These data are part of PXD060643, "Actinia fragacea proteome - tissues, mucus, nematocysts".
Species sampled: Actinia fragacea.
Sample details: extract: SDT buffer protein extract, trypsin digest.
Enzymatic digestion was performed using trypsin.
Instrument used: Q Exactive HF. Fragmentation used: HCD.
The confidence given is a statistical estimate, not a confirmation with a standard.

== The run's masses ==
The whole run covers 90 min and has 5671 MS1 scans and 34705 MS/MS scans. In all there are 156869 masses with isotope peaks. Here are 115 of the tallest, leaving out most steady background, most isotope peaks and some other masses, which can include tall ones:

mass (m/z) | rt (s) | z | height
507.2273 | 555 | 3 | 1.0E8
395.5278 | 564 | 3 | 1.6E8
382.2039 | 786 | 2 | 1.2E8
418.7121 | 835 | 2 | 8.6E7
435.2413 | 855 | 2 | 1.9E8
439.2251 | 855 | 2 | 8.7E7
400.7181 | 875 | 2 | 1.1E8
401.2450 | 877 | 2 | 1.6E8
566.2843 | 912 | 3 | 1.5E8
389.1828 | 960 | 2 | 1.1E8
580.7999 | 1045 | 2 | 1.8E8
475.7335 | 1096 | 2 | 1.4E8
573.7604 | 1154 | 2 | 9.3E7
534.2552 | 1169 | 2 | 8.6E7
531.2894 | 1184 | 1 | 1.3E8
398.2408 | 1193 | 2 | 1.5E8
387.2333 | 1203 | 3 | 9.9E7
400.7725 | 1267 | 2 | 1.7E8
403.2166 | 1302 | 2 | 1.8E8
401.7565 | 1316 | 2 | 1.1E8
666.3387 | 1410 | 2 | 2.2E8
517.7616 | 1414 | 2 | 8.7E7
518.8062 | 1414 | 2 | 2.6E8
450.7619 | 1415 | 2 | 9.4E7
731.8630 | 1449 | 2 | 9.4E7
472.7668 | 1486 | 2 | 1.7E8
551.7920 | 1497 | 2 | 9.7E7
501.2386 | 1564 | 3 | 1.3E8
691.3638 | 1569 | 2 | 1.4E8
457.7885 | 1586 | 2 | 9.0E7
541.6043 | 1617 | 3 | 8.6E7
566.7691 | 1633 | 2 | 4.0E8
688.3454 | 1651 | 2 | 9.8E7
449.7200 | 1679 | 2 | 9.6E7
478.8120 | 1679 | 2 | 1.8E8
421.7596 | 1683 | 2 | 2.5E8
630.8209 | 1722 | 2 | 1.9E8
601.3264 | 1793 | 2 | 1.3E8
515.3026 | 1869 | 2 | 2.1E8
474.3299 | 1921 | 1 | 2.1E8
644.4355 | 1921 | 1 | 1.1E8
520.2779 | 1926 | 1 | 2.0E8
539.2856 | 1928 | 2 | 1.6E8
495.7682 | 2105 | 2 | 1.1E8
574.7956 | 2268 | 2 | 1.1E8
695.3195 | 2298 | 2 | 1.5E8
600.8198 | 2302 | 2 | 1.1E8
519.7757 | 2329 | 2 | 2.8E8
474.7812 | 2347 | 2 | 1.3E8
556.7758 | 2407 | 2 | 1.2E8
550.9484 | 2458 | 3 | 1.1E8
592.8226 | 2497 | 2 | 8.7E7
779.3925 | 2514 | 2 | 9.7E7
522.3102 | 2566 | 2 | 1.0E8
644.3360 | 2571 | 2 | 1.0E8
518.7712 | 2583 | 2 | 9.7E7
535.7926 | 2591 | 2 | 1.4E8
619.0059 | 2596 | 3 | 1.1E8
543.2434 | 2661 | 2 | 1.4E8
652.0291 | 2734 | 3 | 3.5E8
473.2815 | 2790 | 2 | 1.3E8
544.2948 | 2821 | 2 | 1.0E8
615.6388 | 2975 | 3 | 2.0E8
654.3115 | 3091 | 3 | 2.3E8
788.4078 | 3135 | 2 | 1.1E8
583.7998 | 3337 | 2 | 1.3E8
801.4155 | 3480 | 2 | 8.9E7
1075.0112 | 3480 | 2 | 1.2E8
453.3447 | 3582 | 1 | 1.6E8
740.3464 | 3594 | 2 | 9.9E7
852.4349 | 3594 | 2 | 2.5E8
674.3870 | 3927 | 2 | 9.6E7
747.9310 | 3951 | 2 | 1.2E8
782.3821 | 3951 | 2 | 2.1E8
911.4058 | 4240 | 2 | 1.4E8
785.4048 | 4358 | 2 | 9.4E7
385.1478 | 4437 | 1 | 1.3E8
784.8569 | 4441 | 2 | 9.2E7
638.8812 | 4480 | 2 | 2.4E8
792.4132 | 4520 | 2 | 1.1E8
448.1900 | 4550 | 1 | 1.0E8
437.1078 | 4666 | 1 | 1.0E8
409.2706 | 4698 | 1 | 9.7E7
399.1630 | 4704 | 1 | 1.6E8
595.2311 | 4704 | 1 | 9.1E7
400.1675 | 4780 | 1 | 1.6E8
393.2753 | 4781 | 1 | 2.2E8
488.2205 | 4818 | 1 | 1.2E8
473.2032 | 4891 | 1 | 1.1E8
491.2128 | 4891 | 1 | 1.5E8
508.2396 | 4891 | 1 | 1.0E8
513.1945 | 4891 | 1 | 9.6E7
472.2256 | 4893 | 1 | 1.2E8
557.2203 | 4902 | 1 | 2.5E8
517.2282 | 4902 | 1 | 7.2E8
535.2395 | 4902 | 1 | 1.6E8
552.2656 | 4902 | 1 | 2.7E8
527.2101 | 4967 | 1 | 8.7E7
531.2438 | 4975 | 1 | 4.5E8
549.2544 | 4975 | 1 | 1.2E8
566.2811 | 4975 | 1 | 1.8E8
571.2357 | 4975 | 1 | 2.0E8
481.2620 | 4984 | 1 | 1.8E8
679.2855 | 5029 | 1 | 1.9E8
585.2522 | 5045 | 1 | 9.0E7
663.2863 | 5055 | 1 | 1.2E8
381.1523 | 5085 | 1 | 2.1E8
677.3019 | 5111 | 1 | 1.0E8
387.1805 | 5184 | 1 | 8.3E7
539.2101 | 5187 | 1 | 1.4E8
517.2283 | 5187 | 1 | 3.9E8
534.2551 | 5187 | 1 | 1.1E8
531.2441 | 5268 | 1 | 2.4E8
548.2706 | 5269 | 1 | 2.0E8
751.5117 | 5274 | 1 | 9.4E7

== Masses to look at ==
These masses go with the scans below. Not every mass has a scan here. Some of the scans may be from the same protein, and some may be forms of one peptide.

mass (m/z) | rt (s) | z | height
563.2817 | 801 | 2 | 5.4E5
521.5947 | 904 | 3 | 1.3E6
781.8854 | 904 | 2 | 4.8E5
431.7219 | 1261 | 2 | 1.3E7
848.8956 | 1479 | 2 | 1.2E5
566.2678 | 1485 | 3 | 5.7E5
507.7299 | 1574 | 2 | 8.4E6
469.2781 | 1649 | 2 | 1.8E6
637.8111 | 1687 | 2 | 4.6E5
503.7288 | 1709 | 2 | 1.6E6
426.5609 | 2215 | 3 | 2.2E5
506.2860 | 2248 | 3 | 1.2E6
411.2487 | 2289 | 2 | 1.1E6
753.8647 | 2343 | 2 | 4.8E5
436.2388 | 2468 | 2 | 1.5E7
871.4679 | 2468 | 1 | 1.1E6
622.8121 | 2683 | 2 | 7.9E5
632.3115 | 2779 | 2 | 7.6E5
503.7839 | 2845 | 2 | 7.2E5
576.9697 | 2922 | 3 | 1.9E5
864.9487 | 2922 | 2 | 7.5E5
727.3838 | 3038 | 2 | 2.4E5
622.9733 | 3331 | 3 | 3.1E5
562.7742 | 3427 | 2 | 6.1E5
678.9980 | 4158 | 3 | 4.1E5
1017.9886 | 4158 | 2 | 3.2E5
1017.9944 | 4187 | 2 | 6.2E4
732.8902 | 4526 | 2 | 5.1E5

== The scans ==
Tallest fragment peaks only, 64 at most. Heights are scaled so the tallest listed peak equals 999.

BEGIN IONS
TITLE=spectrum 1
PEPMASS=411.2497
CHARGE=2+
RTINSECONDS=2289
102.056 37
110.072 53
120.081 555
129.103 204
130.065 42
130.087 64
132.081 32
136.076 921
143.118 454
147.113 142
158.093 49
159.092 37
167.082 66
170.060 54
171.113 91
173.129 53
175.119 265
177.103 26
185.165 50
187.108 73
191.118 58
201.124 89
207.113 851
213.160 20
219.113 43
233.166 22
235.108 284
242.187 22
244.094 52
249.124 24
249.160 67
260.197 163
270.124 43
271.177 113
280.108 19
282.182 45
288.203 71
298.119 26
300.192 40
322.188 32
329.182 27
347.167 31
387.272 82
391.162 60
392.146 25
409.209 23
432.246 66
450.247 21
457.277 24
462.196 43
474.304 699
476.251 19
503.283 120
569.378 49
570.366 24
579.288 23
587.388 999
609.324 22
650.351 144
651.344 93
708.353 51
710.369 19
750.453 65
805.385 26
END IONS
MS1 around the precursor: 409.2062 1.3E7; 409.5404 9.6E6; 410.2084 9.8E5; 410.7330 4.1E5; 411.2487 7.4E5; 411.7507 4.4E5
Putative IDs:
1. AYLSVLR 99%
Fragment annotation:
| m/z | ion |
|---|---|
| 175.119 | y1 |
| 288.203 | y2 |
| 387.272 | y3 |
| 474.304 | y4 |
| 587.388 | y5 |
| 750.453 | y6 |
| 235.108 | b2 |
| 158.093 | y1-NH3 |
| 271.177 | y2-NH3 |
| 457.277 | y4-NH3 |
| 569.378 | y5-H2O |
| 570.366 | y5-NH3 |
| 207.113 | a2 |
| 173.129 | internal-LS-CO |
| 185.165 | internal-VL-CO |
| 187.108 | internal-SV |
| 201.124 | internal-LS |
| 213.160 | internal-VL |
| 282.182 | internal-LSV-H2O |
| 300.192 | internal-LSV |
| 136.076 | Y immonium |

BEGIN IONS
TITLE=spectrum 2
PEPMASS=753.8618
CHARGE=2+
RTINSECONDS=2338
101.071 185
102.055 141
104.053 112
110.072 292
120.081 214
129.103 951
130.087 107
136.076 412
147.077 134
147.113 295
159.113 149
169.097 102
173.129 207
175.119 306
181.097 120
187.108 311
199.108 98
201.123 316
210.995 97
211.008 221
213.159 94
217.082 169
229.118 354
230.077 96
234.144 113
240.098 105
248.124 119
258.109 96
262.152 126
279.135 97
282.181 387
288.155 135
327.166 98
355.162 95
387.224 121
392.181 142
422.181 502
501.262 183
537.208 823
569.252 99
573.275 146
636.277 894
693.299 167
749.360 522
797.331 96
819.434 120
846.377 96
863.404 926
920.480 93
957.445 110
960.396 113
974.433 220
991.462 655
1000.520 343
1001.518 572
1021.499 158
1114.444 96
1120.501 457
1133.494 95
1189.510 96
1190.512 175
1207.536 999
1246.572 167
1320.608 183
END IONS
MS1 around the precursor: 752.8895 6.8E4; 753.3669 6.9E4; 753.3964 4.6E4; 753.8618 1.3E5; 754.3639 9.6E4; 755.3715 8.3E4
Putative IDs: unassigned

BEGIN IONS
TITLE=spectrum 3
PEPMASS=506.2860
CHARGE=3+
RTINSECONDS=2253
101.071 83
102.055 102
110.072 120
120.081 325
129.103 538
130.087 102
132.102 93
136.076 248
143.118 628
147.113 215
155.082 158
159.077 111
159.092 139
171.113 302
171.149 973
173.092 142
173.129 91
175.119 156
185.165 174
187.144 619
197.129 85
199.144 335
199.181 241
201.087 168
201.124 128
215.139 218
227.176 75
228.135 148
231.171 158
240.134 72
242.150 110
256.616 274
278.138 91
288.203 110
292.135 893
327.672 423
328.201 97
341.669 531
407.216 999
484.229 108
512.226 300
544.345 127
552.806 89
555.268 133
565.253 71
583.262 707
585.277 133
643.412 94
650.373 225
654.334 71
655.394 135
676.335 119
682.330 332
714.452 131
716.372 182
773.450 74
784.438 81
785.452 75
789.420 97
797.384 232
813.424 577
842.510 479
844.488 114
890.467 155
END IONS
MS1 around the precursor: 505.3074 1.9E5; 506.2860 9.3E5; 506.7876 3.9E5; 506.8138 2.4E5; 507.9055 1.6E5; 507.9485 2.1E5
Putative IDs:
1. AEIVTLTLNDGSKR 70%
Fragment annotation:
| m/z | ion |
|---|---|
| 175.119 | y1 |
| 676.335 | y6 |
| 789.420 | y7 |
| 890.467 | y8 |
| 552.806 | y10(2+) |
| 201.087 | b2 |
| 650.373 | y12-NH3(2+) |
| 173.092 | a2 |
| 102.055 | E immonium |

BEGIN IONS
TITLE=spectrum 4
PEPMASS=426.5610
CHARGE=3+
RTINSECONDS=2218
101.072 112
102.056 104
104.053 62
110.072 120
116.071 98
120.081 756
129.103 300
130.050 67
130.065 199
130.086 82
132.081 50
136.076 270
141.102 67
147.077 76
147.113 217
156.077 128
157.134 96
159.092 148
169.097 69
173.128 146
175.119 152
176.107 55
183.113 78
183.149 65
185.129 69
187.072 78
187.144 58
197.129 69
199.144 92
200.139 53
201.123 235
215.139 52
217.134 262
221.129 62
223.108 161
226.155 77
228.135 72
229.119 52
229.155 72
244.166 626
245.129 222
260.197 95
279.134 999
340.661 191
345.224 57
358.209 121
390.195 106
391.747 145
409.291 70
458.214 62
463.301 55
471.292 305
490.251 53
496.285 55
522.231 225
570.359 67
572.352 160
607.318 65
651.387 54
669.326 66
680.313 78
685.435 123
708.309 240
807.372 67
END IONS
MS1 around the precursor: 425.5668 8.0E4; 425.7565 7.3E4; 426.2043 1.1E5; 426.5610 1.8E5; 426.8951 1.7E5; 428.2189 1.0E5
Putative IDs:
1. SYRDWVLNPK 99%
Fragment annotation:
| m/z | ion |
|---|---|
| 147.113 | y1 |
| 244.166 | y2 |
| 358.209 | y3 |
| 471.292 | y4 |
| 570.359 | y5 |
| 522.231 | b4 |
| 708.309 | b5 |
| 807.372 | b6 |
| 129.103 | y1-H2O |
| 130.086 | y1-NH3 |
| 226.155 | y2-H2O |
| 223.108 | a2 |
| 680.313 | a5 |
| 458.214 | internal-RDW |
| 136.076 | Y immonium |
| 159.092 | W immonium |

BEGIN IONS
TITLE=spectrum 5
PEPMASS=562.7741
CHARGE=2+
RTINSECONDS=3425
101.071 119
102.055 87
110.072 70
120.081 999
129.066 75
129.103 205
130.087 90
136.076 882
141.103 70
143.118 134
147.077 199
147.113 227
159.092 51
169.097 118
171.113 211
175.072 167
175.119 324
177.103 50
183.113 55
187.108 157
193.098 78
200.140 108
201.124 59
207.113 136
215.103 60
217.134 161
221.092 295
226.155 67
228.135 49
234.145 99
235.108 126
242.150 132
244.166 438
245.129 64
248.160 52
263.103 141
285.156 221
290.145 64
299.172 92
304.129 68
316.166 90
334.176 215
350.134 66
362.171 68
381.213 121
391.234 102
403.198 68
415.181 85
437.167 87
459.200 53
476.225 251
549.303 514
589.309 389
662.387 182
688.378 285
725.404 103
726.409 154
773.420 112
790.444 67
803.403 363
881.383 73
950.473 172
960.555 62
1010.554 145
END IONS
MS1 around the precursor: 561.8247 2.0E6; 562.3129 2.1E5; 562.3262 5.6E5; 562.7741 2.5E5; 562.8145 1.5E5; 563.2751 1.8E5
Putative IDs:
1. SSFDVIWDR 99%
Fragment annotation:
| m/z | ion |
|---|---|
| 175.119 | y1 |
| 290.145 | y2 |
| 476.225 | y3 |
| 589.309 | y4 |
| 688.378 | y5 |
| 803.403 | y6 |
| 950.473 | y7 |
| 175.072 | b2 |
| 437.167 | b4 |
| 459.200 | y3-NH3 |
| 304.129 | b3-H2O |
| 147.077 | a2 |
| 350.134 | internal-SFD |
| 362.171 | internal-FDV |
| 120.081 | F immonium |
| 159.092 | W immonium |
Probable co-eluting peptide: YGLQLPAFSK (2+), giving y1 147.113, b2 221.092, y2 234.145, b3 334.176, y3 381.213, y5 549.303, y6 662.387, y7 790.444, y9 960.555

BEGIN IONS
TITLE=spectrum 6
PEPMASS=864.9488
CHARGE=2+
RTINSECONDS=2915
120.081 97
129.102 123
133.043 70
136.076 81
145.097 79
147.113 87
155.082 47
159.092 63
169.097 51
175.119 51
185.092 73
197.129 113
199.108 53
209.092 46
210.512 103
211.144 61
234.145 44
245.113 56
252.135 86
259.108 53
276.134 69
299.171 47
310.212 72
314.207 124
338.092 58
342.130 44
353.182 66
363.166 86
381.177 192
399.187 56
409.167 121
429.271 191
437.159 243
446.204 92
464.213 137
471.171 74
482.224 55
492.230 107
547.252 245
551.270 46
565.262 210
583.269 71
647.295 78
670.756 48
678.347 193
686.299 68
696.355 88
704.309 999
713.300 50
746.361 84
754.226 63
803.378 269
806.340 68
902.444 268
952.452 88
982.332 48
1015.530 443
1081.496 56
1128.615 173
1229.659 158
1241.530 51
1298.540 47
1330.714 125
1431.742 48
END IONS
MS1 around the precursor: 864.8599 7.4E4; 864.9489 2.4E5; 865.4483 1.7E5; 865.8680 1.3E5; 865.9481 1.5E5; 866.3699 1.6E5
Putative IDs:
1. EPATTTIIVVPDEESK 99%
Fragment annotation:
| m/z | ion |
|---|---|
| 147.113 | y1 |
| 234.145 | y2 |
| 492.230 | y4 |
| 704.309 | y6 |
| 803.378 | y7 |
| 902.444 | y8 |
| 1015.530 | y9 |
| 1128.615 | y10 |
| 1229.659 | y11 |
| 1330.714 | y12 |
| 1431.742 | y13 |
| 399.187 | b4 |
| 129.102 | y1-H2O |
| 686.299 | y6-H2O |
| 209.092 | b2-H2O |
| 381.177 | b4-H2O |
| 482.224 | b5-H2O |
| 583.269 | b6-H2O |
| 696.355 | b7-H2O |
| 199.108 | a2 |
| 169.097 | internal-PA |
| 197.129 | internal-VP |
| 342.130 | internal-PDE |
| 429.271 | internal-TTII |
| 471.171 | internal-PDEE |

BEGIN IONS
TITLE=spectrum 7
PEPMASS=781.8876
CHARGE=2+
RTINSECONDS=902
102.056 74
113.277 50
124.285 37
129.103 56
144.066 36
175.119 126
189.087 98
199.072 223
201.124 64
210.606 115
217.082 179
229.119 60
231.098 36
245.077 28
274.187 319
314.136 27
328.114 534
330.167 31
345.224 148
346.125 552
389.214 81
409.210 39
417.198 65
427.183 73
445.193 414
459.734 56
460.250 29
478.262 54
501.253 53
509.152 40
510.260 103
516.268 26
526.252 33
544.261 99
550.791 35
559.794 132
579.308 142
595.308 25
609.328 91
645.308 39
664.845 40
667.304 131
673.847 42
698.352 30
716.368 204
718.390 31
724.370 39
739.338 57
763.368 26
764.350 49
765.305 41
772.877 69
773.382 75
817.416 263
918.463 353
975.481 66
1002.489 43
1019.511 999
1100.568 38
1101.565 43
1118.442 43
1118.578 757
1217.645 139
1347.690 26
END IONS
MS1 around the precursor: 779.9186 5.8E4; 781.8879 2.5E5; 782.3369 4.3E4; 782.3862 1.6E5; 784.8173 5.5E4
Putative IDs:
1. DTEVVTTTHTTTTR 99%
Fragment annotation:
| m/z | ion |
|---|---|
| 175.119 | y1 |
| 478.262 | y4 |
| 579.308 | y5 |
| 716.368 | y6 |
| 817.416 | y7 |
| 409.210 | y7(2+) |
| 918.463 | y8 |
| 459.734 | y8(2+) |
| 1019.511 | y9 |
| 510.260 | y9(2+) |
| 1118.578 | y10 |
| 559.794 | y10(2+) |
| 1217.645 | y11 |
| 609.328 | y11(2+) |
| 673.847 | y12(2+) |
| 724.370 | y13(2+) |
| 217.082 | b2 |
| 346.125 | b3 |
| 445.193 | b4 |
| 544.261 | b5 |
| 645.308 | b6 |
| 460.250 | y4-H2O |
| 698.352 | y6-H2O |
| 1002.489 | y9-NH3 |
| 501.253 | y9-H2O(2+) |
| 1100.568 | y10-H2O |
| 550.791 | y10-H2O(2+) |
| 664.845 | y12-H2O(2+) |
| 199.072 | b2-H2O |
| 328.114 | b3-H2O |
| 427.183 | b4-H2O |
| 526.252 | b5-H2O |
| 189.087 | a2 |
| 417.198 | a4 |
| 516.268 | a5 |
| 772.877 | p-H2O(2+) |
| 201.124 | internal-VT |
| 229.119 | internal-EV |
| 231.098 | internal-TE |
| 330.167 | internal-TEV |
| 102.056 | E immonium |
| 773.382 | p-H2O(2+) isotope |
| 1101.565 | y10-H2O isotope |

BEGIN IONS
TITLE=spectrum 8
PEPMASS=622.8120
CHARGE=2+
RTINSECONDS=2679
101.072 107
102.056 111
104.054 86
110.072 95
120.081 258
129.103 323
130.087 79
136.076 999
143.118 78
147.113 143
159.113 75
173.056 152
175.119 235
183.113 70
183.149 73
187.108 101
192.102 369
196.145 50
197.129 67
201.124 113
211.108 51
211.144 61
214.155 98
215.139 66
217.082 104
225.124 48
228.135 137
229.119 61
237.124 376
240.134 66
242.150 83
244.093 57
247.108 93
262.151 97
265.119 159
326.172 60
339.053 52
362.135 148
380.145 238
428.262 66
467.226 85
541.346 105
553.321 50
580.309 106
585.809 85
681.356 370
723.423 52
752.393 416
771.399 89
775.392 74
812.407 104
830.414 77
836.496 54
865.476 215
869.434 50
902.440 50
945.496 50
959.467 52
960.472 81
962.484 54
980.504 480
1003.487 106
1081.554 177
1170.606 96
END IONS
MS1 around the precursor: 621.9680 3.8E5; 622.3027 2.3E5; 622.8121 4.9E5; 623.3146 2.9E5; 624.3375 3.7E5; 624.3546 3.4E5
Putative IDs:
1. YTDLATIYER 99%
Fragment annotation:
| m/z | ion |
|---|---|
| 175.119 | y1 |
| 467.226 | y3 |
| 580.309 | y4 |
| 681.356 | y5 |
| 752.393 | y6 |
| 865.476 | y7 |
| 980.504 | y8 |
| 1081.554 | y9 |
| 265.119 | b2 |
| 380.145 | b3 |
| 247.108 | b2-H2O |
| 362.135 | b3-H2O |
| 237.124 | a2 |
| 197.129 | internal-TI-H2O |
| 201.124 | internal-DL-CO |
| 215.139 | internal-TI |
| 217.082 | internal-TD |
| 229.119 | internal-DL |
| 102.056 | E immonium |
| 136.076 | Y immonium |

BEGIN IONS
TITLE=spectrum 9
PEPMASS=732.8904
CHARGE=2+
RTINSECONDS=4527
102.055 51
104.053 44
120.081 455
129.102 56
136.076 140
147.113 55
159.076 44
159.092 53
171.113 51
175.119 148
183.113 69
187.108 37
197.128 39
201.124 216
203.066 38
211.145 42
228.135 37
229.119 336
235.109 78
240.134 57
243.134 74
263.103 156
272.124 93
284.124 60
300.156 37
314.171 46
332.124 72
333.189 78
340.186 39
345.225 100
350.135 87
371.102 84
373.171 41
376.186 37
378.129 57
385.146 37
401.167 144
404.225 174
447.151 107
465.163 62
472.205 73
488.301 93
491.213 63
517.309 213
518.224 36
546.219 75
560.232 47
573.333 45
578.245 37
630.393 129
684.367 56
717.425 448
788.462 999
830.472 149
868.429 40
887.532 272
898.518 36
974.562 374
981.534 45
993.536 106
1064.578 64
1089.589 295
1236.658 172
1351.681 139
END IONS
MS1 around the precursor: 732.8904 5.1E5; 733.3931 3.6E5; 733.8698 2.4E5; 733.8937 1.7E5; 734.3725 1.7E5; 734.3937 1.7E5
Putative IDs:
1. IDFDSVASIIASAR 99%
Fragment annotation:
| m/z | ion |
|---|---|
| 175.119 | y1 |
| 333.189 | y3 |
| 404.225 | y4 |
| 517.309 | y5 |
| 630.393 | y6 |
| 717.425 | y7 |
| 788.462 | y8 |
| 887.532 | y9 |
| 974.562 | y10 |
| 1089.589 | y11 |
| 1236.658 | y12 |
| 1351.681 | y13 |
| 229.119 | b2 |
| 376.186 | b3 |
| 491.213 | b4 |
| 578.245 | b5 |
| 560.232 | b5-H2O |
| 201.124 | a2 |
| 159.076 | internal-AS |
| 171.113 | internal-VA |
| 187.108 | internal-SV |
| 203.066 | internal-DS |
| 235.109 | internal-DF-CO |
| 263.103 | internal-DF |
| 332.124 | internal-FDS-H2O |
| 350.135 | internal-FDS |
| 373.171 | internal-DSVA |
| 378.129 | internal-DFD |
| 465.163 | internal-DFDS |
| 120.081 | F immonium |

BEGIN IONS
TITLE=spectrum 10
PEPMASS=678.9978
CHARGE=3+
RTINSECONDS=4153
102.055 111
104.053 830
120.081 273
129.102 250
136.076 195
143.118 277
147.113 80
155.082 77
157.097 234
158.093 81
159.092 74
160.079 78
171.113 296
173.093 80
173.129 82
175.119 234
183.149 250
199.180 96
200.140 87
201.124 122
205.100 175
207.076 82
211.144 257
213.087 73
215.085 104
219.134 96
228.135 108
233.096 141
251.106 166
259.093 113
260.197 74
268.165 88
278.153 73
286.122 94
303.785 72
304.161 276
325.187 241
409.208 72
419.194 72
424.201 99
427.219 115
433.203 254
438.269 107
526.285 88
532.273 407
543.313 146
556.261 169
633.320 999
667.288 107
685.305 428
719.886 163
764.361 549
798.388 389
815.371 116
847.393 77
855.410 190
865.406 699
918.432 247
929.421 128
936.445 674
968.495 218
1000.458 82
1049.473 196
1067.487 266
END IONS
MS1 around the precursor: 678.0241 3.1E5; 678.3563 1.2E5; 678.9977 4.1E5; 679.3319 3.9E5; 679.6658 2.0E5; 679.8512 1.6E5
Putative IDs:
1. VAPLSEEELMATMTVEER 99%
Fragment annotation:
| m/z | ion |
|---|---|
| 175.119 | y1 |
| 304.161 | y2 |
| 433.203 | y3 |
| 532.273 | y4 |
| 633.320 | y5 |
| 764.361 | y6 |
| 865.406 | y7 |
| 936.445 | y8 |
| 1067.487 | y9 |
| 171.113 | b2 |
| 268.165 | b3 |
| 855.410 | b8 |
| 968.495 | b9 |
| 158.093 | y1-NH3 |
| 847.393 | y7-H2O |
| 424.201 | y7-H2O(2+) |
| 918.432 | y8-H2O |
| 1049.473 | y9-H2O |
| 143.118 | a2 |
| 155.082 | internal-AT-H2O |
| 173.093 | internal-AT |
| 173.129 | internal-LS-CO |
| 183.149 | internal-PL-CO |
| 201.124 | internal-LS |
| 205.100 | internal-TM-CO |
| 211.144 | internal-PL |
| 215.085 | internal-TM-H2O |
| 233.096 | internal-TM |
| 259.093 | internal-EE |
| 427.219 | internal-PLSE |
| 556.261 | internal-PLSEE |
| 685.305 | internal-PLSEEE |
| 102.055 | E immonium |
| 104.053 | M immonium |

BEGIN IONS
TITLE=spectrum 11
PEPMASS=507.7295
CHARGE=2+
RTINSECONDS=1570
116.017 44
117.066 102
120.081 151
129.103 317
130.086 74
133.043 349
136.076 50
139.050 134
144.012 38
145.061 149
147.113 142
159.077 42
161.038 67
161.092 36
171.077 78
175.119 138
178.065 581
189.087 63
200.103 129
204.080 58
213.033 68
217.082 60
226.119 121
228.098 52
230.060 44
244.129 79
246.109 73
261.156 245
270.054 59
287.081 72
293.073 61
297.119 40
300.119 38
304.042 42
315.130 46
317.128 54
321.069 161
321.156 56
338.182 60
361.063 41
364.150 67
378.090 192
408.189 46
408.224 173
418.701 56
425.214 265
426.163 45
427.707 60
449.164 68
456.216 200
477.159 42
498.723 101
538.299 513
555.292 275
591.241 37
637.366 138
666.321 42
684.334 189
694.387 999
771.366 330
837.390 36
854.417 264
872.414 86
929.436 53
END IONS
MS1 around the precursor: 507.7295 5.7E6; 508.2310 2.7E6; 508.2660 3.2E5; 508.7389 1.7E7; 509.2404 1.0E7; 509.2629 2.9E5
Putative IDs:
1. C[+57.0215]C[+57.0215]GVLSYR 99%
Fragment annotation:
| m/z | ion |
|---|---|
| 175.119 | y1 |
| 338.182 | y2 |
| 425.214 | y3 |
| 538.299 | y4 |
| 637.366 | y5 |
| 694.387 | y6 |
| 854.417 | y7 |
| 321.069 | b2 |
| 378.090 | b3 |
| 477.159 | b4 |
| 321.156 | y2-NH3 |
| 408.189 | y3-NH3 |
| 837.390 | y7-NH3 |
| 133.043 | a1 |
| 293.073 | a2 |
| 449.164 | a4 |
| 498.723 | p-H2O(2+) |
| 317.128 | internal-C[+57.0215]GV |
| 136.076 | Y immonium |

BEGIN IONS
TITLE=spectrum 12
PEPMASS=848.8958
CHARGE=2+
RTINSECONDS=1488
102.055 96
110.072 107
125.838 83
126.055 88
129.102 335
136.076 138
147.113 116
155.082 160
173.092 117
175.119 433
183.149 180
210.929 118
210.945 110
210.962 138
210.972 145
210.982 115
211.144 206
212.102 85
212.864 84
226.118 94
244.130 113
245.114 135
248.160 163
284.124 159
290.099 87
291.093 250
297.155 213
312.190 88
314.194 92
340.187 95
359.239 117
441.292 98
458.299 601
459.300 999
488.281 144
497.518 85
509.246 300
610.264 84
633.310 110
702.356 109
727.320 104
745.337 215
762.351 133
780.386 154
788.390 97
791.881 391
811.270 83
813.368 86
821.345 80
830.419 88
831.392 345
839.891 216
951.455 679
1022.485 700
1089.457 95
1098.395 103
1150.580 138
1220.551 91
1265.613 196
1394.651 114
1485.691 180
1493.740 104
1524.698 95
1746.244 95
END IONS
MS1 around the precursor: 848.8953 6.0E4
Putative IDs:
1. ATEEDKAGNYEEALR picked at isotope +1 99%
Fragment annotation:
| m/z | ion |
|---|---|
| 175.119 | y1 |
| 359.239 | y3 |
| 488.281 | y4 |
| 780.386 | y6 |
| 951.455 | y8 |
| 1022.485 | y9 |
| 1150.580 | y10 |
| 1265.613 | y11 |
| 633.310 | y11(2+) |
| 1394.651 | y12 |
| 762.351 | y13(2+) |
| 173.092 | b2 |
| 745.337 | b7 |
| 155.082 | b2-H2O |
| 284.124 | b3-H2O |
| 727.320 | b7-H2O |
| 839.891 | p-NH3(2+) |
| 102.055 | E immonium |
| 136.076 | Y immonium |

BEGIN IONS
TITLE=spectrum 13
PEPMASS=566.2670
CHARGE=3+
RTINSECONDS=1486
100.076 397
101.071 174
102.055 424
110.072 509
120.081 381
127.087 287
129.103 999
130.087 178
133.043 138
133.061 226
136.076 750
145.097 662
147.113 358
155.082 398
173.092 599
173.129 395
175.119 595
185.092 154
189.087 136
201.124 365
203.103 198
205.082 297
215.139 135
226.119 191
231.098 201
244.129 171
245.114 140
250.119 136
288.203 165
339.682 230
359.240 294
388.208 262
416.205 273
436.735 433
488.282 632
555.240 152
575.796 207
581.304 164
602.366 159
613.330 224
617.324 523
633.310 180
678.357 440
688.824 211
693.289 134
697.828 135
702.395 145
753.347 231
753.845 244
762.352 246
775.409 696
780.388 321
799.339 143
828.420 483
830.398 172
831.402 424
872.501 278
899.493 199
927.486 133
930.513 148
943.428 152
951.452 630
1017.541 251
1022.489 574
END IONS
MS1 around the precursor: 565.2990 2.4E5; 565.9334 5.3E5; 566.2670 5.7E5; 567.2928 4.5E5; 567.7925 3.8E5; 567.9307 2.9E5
Putative IDs:
1. ATEEDKAGNYEEALR picked at isotope +1 99%
Fragment annotation:
| m/z | ion |
|---|---|
| 175.119 | y1 |
| 288.203 | y2 |
| 359.240 | y3 |
| 488.282 | y4 |
| 617.324 | y5 |
| 780.388 | y6 |
| 951.452 | y8 |
| 1022.489 | y9 |
| 575.796 | y10(2+) |
| 633.310 | y11(2+) |
| 697.828 | y12(2+) |
| 762.352 | y13(2+) |
| 173.092 | b2 |
| 688.824 | y12-H2O(2+) |
| 753.347 | y13-H2O(2+) |
| 753.845 | y13-NH3(2+) |
| 155.082 | b2-H2O |
| 145.097 | a2 |
| 102.055 | E immonium |
| 136.076 | Y immonium |

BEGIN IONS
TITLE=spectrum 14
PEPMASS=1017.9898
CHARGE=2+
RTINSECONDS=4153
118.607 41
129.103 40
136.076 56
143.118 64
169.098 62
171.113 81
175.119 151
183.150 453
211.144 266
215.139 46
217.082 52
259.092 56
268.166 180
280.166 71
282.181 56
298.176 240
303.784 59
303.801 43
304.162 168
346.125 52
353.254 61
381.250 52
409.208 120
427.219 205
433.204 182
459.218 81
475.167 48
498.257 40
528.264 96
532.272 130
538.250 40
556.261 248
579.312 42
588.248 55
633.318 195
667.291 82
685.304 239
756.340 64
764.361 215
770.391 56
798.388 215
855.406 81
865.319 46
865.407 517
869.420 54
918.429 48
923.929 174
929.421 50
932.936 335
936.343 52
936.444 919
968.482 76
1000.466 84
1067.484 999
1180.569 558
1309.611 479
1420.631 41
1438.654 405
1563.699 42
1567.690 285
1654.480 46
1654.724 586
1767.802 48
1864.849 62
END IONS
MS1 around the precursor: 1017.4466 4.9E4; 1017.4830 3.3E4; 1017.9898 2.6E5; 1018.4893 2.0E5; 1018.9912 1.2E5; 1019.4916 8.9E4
Same neutral mass as scan 10, in a different charge state and at about the same time. Shared peaks include that scan's y2, y3, y4, y5, y6, y7, y8 and y9.
Putative IDs:
1. VAPLSEEELMATMTVEER 99%
Fragment annotation:
| m/z | ion |
|---|---|
| 175.119 | y1 |
| 304.162 | y2 |
| 433.204 | y3 |
| 532.272 | y4 |
| 633.318 | y5 |
| 764.361 | y6 |
| 865.407 | y7 |
| 936.444 | y8 |
| 1067.484 | y9 |
| 1180.569 | y10 |
| 1309.611 | y11 |
| 1438.654 | y12 |
| 1567.690 | y13 |
| 1654.724 | y14 |
| 1767.802 | y15 |
| 1864.849 | y16 |
| 932.936 | y16(2+) |
| 171.113 | b2 |
| 268.166 | b3 |
| 381.250 | b4 |
| 855.406 | b8 |
| 968.482 | b9 |
| 918.429 | y8-H2O |
| 1420.631 | y12-H2O |
| 923.929 | y16-H2O(2+) |
| 579.312 | b6-H2O |
| 143.118 | a2 |
| 353.254 | a4 |
| 169.098 | internal-AP |
| 183.150 | internal-PL-CO |
| 211.144 | internal-PL |
| 217.082 | internal-SE |
| 259.092 | internal-EE |
| 280.166 | internal-PLS-H2O |
| 282.181 | internal-APL |
| 298.176 | internal-PLS |
| 346.125 | internal-SEE |
| 427.219 | internal-PLSE |
| 475.167 | internal-SEEE |
| 556.261 | internal-PLSEE |
| 685.304 | internal-PLSEEE |

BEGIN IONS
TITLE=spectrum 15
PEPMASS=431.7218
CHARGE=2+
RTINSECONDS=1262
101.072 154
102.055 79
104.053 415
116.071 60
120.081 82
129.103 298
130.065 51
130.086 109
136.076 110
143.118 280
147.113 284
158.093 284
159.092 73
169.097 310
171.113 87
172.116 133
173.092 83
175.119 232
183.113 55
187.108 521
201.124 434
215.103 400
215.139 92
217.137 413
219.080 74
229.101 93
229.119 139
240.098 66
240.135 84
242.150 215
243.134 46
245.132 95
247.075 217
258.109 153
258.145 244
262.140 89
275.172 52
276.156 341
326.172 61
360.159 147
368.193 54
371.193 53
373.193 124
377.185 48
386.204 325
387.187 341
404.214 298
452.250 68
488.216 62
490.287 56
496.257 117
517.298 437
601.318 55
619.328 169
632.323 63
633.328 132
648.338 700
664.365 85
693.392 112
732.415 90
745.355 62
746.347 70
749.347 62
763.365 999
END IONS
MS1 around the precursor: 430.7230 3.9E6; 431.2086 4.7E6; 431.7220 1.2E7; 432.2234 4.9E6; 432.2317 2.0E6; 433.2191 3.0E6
Putative IDs:
1. VDMLQEK 99%
Fragment annotation:
| m/z | ion |
|---|---|
| 147.113 | y1 |
| 276.156 | y2 |
| 404.214 | y3 |
| 517.298 | y4 |
| 648.338 | y5 |
| 763.365 | y6 |
| 215.103 | b2 |
| 129.103 | y1-H2O |
| 130.086 | y1-NH3 |
| 258.145 | y2-H2O |
| 386.204 | y3-H2O |
| 387.187 | y3-NH3 |
| 745.355 | y6-H2O |
| 187.108 | a2 |
| 217.137 | internal-ML-CO |
| 219.080 | internal-DM-CO |
| 240.098 | internal-QE-H2O |
| 242.150 | internal-LQ |
| 245.132 | internal-ML |
| 247.075 | internal-DM |
| 258.109 | internal-QE |
| 360.159 | internal-DML |
| 371.193 | internal-LQE |
| 373.193 | internal-MLQ |
| 488.216 | internal-DMLQ |
| 101.072 | Q immonium |
| 102.055 | E immonium |
| 104.053 | M immonium |

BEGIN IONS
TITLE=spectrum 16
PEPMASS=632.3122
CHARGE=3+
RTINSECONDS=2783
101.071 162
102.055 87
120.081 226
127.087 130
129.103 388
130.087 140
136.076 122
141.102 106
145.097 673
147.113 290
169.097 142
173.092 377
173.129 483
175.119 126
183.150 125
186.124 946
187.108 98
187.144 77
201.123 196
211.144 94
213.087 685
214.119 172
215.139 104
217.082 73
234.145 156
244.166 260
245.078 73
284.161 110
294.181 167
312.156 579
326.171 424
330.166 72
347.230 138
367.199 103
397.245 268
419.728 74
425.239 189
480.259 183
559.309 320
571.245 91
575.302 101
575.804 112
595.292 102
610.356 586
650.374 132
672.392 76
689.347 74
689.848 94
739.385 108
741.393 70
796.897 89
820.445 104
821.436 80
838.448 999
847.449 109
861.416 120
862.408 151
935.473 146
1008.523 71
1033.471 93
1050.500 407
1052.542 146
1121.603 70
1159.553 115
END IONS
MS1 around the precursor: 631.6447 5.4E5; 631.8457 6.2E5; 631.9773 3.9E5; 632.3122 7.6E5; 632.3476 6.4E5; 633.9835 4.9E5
Putative IDs:
1. TAEDVGFEKEDIPDLSK picked at isotope +2 90%
Fragment annotation:
| m/z | ion |
|---|---|
| 147.113 | y1 |
| 234.145 | y2 |
| 347.230 | y3 |
| 559.309 | y5 |
| 672.392 | y6 |
| 689.347 | y12(2+) |
| 173.092 | b2 |
| 129.103 | y1-H2O |
| 130.087 | y1-NH3 |
| 145.097 | a2 |
| 102.055 | E immonium |
| 120.081 | F immonium |
| 689.848 | y12(2+) isotope |

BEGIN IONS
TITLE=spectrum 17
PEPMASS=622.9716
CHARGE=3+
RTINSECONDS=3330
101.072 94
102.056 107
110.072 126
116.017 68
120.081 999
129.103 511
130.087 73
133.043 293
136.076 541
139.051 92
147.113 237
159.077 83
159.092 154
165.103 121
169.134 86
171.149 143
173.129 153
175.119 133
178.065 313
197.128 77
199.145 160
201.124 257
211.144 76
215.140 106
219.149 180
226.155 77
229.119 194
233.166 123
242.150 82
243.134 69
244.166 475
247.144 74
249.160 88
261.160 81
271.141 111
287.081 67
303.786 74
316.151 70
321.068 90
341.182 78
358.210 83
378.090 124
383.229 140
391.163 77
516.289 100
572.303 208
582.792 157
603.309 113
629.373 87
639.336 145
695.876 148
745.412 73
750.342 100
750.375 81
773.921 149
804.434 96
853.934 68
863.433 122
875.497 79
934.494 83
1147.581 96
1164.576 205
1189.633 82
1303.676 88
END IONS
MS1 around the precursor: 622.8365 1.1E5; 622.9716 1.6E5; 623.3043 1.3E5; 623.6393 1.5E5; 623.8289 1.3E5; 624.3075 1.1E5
Compared with scan 4, the neutral mass is about 589.23 Da heavier. The peaks in common include scan 4's y1, y2 and y3.
Putative IDs:
1. C[+57.0215]C[+57.0215]GVLSYRDWVLNPK 99%
Fragment annotation:
| m/z | ion |
|---|---|
| 147.113 | y1 |
| 244.166 | y2 |
| 358.210 | y3 |
| 639.336 | y10(2+) |
| 695.876 | y11(2+) |
| 745.412 | y12(2+) |
| 773.921 | y13(2+) |
| 853.934 | y14(2+) |
| 321.068 | b2 |
| 378.090 | b3 |
| 129.103 | y1-H2O |
| 130.087 | y1-NH3 |
| 226.155 | y2-H2O |
| 341.182 | y3-NH3 |
| 133.043 | a1 |
| 136.076 | Y immonium |
| 159.092 | W immonium |

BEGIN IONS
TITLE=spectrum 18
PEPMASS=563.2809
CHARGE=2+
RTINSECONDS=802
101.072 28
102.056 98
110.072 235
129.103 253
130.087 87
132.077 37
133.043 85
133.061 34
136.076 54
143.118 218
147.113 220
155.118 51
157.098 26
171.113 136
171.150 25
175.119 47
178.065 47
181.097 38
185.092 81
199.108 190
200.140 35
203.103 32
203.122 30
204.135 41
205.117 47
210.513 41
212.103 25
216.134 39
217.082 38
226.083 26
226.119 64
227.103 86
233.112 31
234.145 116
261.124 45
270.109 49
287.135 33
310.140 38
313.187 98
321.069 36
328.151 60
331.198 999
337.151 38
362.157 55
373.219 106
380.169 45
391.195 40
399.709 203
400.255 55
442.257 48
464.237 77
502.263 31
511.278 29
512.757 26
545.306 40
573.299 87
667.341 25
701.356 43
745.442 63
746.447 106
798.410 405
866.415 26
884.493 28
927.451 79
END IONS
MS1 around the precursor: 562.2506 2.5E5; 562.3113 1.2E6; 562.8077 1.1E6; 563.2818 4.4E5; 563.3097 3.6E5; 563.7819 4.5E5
Putative IDs:
1. TPEPQAEPTR 99%
Fragment annotation:
| m/z | ion |
|---|---|
| 175.119 | y1 |
| 373.219 | y3 |
| 502.263 | y4 |
| 573.299 | y5 |
| 701.356 | y6 |
| 798.410 | y7 |
| 399.709 | y7(2+) |
| 927.451 | y8 |
| 512.757 | y9(2+) |
| 199.108 | b2 |
| 328.151 | b3 |
| 391.195 | y7-NH3(2+) |
| 181.097 | b2-H2O |
| 310.140 | b3-H2O |
| 171.113 | a2 |
| 101.072 | Q immonium |
| 102.056 | E immonium |

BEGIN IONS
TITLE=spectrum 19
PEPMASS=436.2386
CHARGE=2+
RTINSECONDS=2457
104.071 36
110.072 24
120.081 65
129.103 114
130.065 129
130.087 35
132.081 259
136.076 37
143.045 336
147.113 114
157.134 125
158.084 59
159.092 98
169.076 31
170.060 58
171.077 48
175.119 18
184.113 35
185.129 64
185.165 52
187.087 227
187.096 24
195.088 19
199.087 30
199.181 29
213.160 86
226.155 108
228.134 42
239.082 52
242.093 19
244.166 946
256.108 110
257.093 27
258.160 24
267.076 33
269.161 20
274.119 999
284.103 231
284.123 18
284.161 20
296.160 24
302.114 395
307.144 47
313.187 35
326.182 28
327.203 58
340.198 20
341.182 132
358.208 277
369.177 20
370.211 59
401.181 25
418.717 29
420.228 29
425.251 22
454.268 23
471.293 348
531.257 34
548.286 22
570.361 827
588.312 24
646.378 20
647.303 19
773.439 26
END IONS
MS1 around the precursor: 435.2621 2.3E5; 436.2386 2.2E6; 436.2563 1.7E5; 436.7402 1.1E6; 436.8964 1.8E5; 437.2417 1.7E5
Against scan 4, the neutral mass is about 406.20 Da lighter. Recurring here: that scan's y1, y2, y3, y4 and y5. Moved by the same mass: that scan's b5 to 302.114 (b2 here), b6 to 401.181 (b3 here).
Putative IDs:
1. DWVLNPK 99%
Fragment annotation:
| m/z | ion |
|---|---|
| 147.113 | y1 |
| 244.166 | y2 |
| 358.208 | y3 |
| 471.293 | y4 |
| 570.361 | y5 |
| 302.114 | b2 |
| 401.181 | b3 |
| 129.103 | y1-H2O |
| 130.087 | y1-NH3 |
| 226.155 | y2-H2O |
| 340.198 | y3-H2O |
| 341.182 | y3-NH3 |
| 454.268 | y4-NH3 |
| 370.211 | y6-NH3(2+) |
| 284.103 | b2-H2O |
| 274.119 | a2 |
| 185.165 | internal-VL-CO |
| 213.160 | internal-VL |
| 228.134 | internal-LN |
| 327.203 | internal-VLN |
| 159.092 | W immonium |

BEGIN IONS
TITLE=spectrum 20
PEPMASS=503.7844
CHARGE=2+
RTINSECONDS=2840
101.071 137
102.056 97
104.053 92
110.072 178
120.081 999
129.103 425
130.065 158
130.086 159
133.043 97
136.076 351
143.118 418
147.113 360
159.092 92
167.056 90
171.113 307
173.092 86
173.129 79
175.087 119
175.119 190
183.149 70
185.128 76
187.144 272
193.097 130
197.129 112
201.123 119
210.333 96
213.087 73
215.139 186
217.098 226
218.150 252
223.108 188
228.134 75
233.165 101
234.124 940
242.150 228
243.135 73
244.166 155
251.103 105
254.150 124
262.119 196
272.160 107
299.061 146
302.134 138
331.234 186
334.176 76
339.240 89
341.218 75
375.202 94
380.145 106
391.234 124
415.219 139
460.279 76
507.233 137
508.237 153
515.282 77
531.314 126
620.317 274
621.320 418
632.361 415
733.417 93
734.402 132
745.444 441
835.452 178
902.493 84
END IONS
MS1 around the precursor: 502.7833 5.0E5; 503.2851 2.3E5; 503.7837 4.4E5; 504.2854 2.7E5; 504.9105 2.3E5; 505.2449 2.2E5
Putative IDs:
1. NFLTAELAK 99%
Fragment annotation:
| m/z | ion |
|---|---|
| 147.113 | y1 |
| 218.150 | y2 |
| 331.234 | y3 |
| 460.279 | y4 |
| 531.314 | y5 |
| 632.361 | y6 |
| 745.444 | y7 |
| 262.119 | b2 |
| 375.202 | b3 |
| 129.103 | y1-H2O |
| 130.086 | y1-NH3 |
| 201.123 | y2-NH3 |
| 234.124 | a2 |
| 302.134 | internal-TAE |
| 415.219 | internal-LTAE |
| 102.056 | E immonium |
| 120.081 | F immonium |

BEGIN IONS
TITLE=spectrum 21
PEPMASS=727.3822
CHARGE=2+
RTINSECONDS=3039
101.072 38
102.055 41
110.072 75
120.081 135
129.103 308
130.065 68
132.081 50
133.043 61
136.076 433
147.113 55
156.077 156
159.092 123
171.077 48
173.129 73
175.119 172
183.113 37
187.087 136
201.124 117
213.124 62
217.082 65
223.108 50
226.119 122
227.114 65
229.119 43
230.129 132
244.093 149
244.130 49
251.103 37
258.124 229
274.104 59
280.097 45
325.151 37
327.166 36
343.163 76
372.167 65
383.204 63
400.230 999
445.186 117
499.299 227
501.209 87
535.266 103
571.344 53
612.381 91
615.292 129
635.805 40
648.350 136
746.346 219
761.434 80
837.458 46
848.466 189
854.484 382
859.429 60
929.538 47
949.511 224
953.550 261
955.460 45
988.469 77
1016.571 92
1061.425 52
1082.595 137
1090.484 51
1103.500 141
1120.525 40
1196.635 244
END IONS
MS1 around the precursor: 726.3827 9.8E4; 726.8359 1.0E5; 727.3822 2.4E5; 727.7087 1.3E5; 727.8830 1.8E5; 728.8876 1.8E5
Putative IDs:
1. TDGYSGADISIVVR picked at isotope +1 50%
Fragment annotation:
| m/z | ion |
|---|---|
| 175.119 | y1 |
| 929.538 | y9 |
| 1016.571 | y10 |
| 217.082 | b2 |
| 274.104 | b3 |
| 136.076 | Y immonium |

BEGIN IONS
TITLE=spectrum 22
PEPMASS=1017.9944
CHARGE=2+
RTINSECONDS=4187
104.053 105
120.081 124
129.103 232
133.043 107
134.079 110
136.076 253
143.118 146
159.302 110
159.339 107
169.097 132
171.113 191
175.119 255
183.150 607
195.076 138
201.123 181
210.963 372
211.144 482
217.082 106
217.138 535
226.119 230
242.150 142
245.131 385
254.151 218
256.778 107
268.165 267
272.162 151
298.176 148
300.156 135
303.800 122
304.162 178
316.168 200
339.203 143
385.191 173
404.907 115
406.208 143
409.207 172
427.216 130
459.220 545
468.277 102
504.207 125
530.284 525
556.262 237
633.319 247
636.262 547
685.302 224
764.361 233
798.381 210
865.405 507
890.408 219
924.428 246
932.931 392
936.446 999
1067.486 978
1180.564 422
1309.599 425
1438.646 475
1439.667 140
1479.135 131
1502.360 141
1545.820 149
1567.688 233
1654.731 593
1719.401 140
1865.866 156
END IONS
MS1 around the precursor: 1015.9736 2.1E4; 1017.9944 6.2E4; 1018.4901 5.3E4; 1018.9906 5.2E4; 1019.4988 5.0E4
Same neutral mass as scan 10, at another charge. Shared peaks include that scan's b3, y1, y2, y5, y6, y7, y8 and y9.
Putative IDs:
1. VAPLSEEELMATMTVEER 99%
Fragment annotation:
| m/z | ion |
|---|---|
| 175.119 | y1 |
| 304.162 | y2 |
| 633.319 | y5 |
| 764.361 | y6 |
| 865.405 | y7 |
| 936.446 | y8 |
| 1067.486 | y9 |
| 1180.564 | y10 |
| 1309.599 | y11 |
| 1438.646 | y12 |
| 1567.688 | y13 |
| 1654.731 | y14 |
| 932.931 | y16(2+) |
| 171.113 | b2 |
| 268.165 | b3 |
| 468.277 | b5 |
| 924.428 | y16-NH3(2+) |
| 143.118 | a2 |
| 169.097 | internal-AP |
| 183.150 | internal-PL-CO |
| 201.123 | internal-LS |
| 211.144 | internal-PL |
| 217.082 | internal-SE |
| 217.138 | internal-LM-CO |
| 245.131 | internal-LM |
| 298.176 | internal-PLS |
| 316.168 | internal-LMA |
| 427.216 | internal-PLSE |
| 556.262 | internal-PLSEE |
| 685.302 | internal-PLSEEE |
| 104.053 | M immonium |

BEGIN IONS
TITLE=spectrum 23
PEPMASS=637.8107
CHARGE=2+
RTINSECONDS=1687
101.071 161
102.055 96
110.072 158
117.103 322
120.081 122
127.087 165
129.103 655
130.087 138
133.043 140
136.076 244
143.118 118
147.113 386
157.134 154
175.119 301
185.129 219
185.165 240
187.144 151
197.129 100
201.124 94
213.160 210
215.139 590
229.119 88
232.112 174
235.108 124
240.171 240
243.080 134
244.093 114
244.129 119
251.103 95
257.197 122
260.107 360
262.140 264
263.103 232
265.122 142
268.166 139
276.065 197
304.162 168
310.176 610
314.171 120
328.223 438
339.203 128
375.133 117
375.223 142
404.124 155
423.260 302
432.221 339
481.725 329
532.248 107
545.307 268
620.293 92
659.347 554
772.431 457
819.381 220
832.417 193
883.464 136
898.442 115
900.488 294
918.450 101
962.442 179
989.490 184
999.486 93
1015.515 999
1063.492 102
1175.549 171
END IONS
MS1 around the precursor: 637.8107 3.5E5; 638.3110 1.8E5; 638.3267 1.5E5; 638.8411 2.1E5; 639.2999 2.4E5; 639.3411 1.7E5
Putative IDs:
1. VC[+57.0215]DQLNIQER 99%
Fragment annotation:
| m/z | ion |
|---|---|
| 175.119 | y1 |
| 304.162 | y2 |
| 432.221 | y3 |
| 545.307 | y4 |
| 659.347 | y5 |
| 772.431 | y6 |
| 900.488 | y7 |
| 1015.515 | y8 |
| 1175.549 | y9 |
| 260.107 | b2 |
| 375.133 | b3 |
| 883.464 | y7-NH3 |
| 232.112 | a2 |
| 404.124 | internal-C[+57.0215]DQ |
| 101.071 | Q immonium |
| 102.055 | E immonium |
| 133.043 | C(cam) immonium |

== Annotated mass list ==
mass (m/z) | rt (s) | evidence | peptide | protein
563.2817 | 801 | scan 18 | TPEPQAEPTR | Band 4.1-like protein 1 (A0A6P8HGD4)
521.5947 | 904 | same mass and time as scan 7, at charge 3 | DTEVVTTTHTTTTR | Band 4.1-like protein 1 (A0A6P8HGD4)
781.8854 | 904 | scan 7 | DTEVVTTTHTTTTR | Band 4.1-like protein 1 (A0A6P8HGD4)
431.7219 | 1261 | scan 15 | VDMLQEK | Tetraspanin (A0A6P8J6P9)
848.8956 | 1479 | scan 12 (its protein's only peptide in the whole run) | ATEEDKAGNYEEALR picked at isotope +1 | vesicle-fusing ATPase (A0A6P8I6G7) (rests on one peptide)
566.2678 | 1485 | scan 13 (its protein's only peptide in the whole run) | ATEEDKAGNYEEALR picked at isotope +1 | vesicle-fusing ATPase (A0A6P8I6G7) (rests on one peptide)
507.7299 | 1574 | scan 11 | C[+57.0215]C[+57.0215]GVLSYR | Tetraspanin (A0A6P8J6P9)
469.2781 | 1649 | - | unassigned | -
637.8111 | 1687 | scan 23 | VC[+57.0215]DQLNIQER | Band 4.1-like protein 1 (A0A6P8HGD4)
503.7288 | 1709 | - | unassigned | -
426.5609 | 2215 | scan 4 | SYRDWVLNPK | Tetraspanin (A0A6P8J6P9)
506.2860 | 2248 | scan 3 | AEIVTLTLNDGSKR (uncertain) | Vacuolar proton pump subunit B (A0A6P8I146), if the peptide is right
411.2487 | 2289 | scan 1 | AYLSVLR | thiopurine S-methyltransferase (A0A6P8J5A9)
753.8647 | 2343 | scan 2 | unassigned | -
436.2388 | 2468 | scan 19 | DWVLNPK | Tetraspanin (A0A6P8J6P9)
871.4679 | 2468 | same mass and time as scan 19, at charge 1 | DWVLNPK | Tetraspanin (A0A6P8J6P9)
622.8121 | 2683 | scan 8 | YTDLATIYER | Vacuolar proton pump subunit B (A0A6P8I146)
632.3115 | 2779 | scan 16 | TAEDVGFEKEDIPDLSK picked at isotope +2 | Phosphatidylinositol-binding clathrin assembly protein LAP-like (A0A6P8HNZ9)
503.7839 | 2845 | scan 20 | NFLTAELAK | Band 4.1-like protein 1 (A0A6P8HGD4)
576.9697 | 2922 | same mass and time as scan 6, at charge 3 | EPATTTIIVVPDEESK | Band 4.1-like protein 1 (A0A6P8HGD4)
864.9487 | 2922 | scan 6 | EPATTTIIVVPDEESK | Band 4.1-like protein 1 (A0A6P8HGD4)
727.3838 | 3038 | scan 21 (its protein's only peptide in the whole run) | TDGYSGADISIVVR picked at isotope +1 (only a guess) | vesicle-fusing ATPase (A0A6P8I6G7), if the peptide is right (rests on one peptide)
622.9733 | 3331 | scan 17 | C[+57.0215]C[+57.0215]GVLSYRDWVLNPK | Tetraspanin (A0A6P8J6P9)
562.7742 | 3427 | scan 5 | SSFDVIWDR | thiopurine S-methyltransferase (A0A6P8J5A9)
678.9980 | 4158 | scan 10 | VAPLSEEELMATMTVEER | Band 4.1-like protein 1 (A0A6P8HGD4)
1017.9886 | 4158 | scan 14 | VAPLSEEELMATMTVEER | Band 4.1-like protein 1 (A0A6P8HGD4)
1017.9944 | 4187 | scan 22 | VAPLSEEELMATMTVEER | Band 4.1-like protein 1 (A0A6P8HGD4)
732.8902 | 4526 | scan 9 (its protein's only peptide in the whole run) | IDFDSVASIIASAR | Eukaryotic translation initiation factor 3 subunit K (A0A6P8HDM7) (rests on one peptide)

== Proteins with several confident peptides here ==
- Scans 1 and 5: 2 peptides of thiopurine S-methyltransferase (LOC116308911, A0A6P8J5A9, Actinia tenebrosa). These scans cover residues 135-143 and 160-166 of its 244 residues.
- Scans 4, 11, 15, 17 and 19: 5 peptides of Tetraspanin (LOC116307442, A0A6P8J6P9, Actinia tenebrosa). These scans cover residues 137-143 and 146-160 of its 245 residues.
- Scans 6, 7, 10, 14, 18, 20, 22 and 23: 6 peptides of Band 4.1-like protein 1 (LOC116288924, A0A6P8HGD4, Actinia tenebrosa). These scans cover residues 39-47, 58-67, 364-379, 404-421, 658-667 and 863-876 of its 938 residues.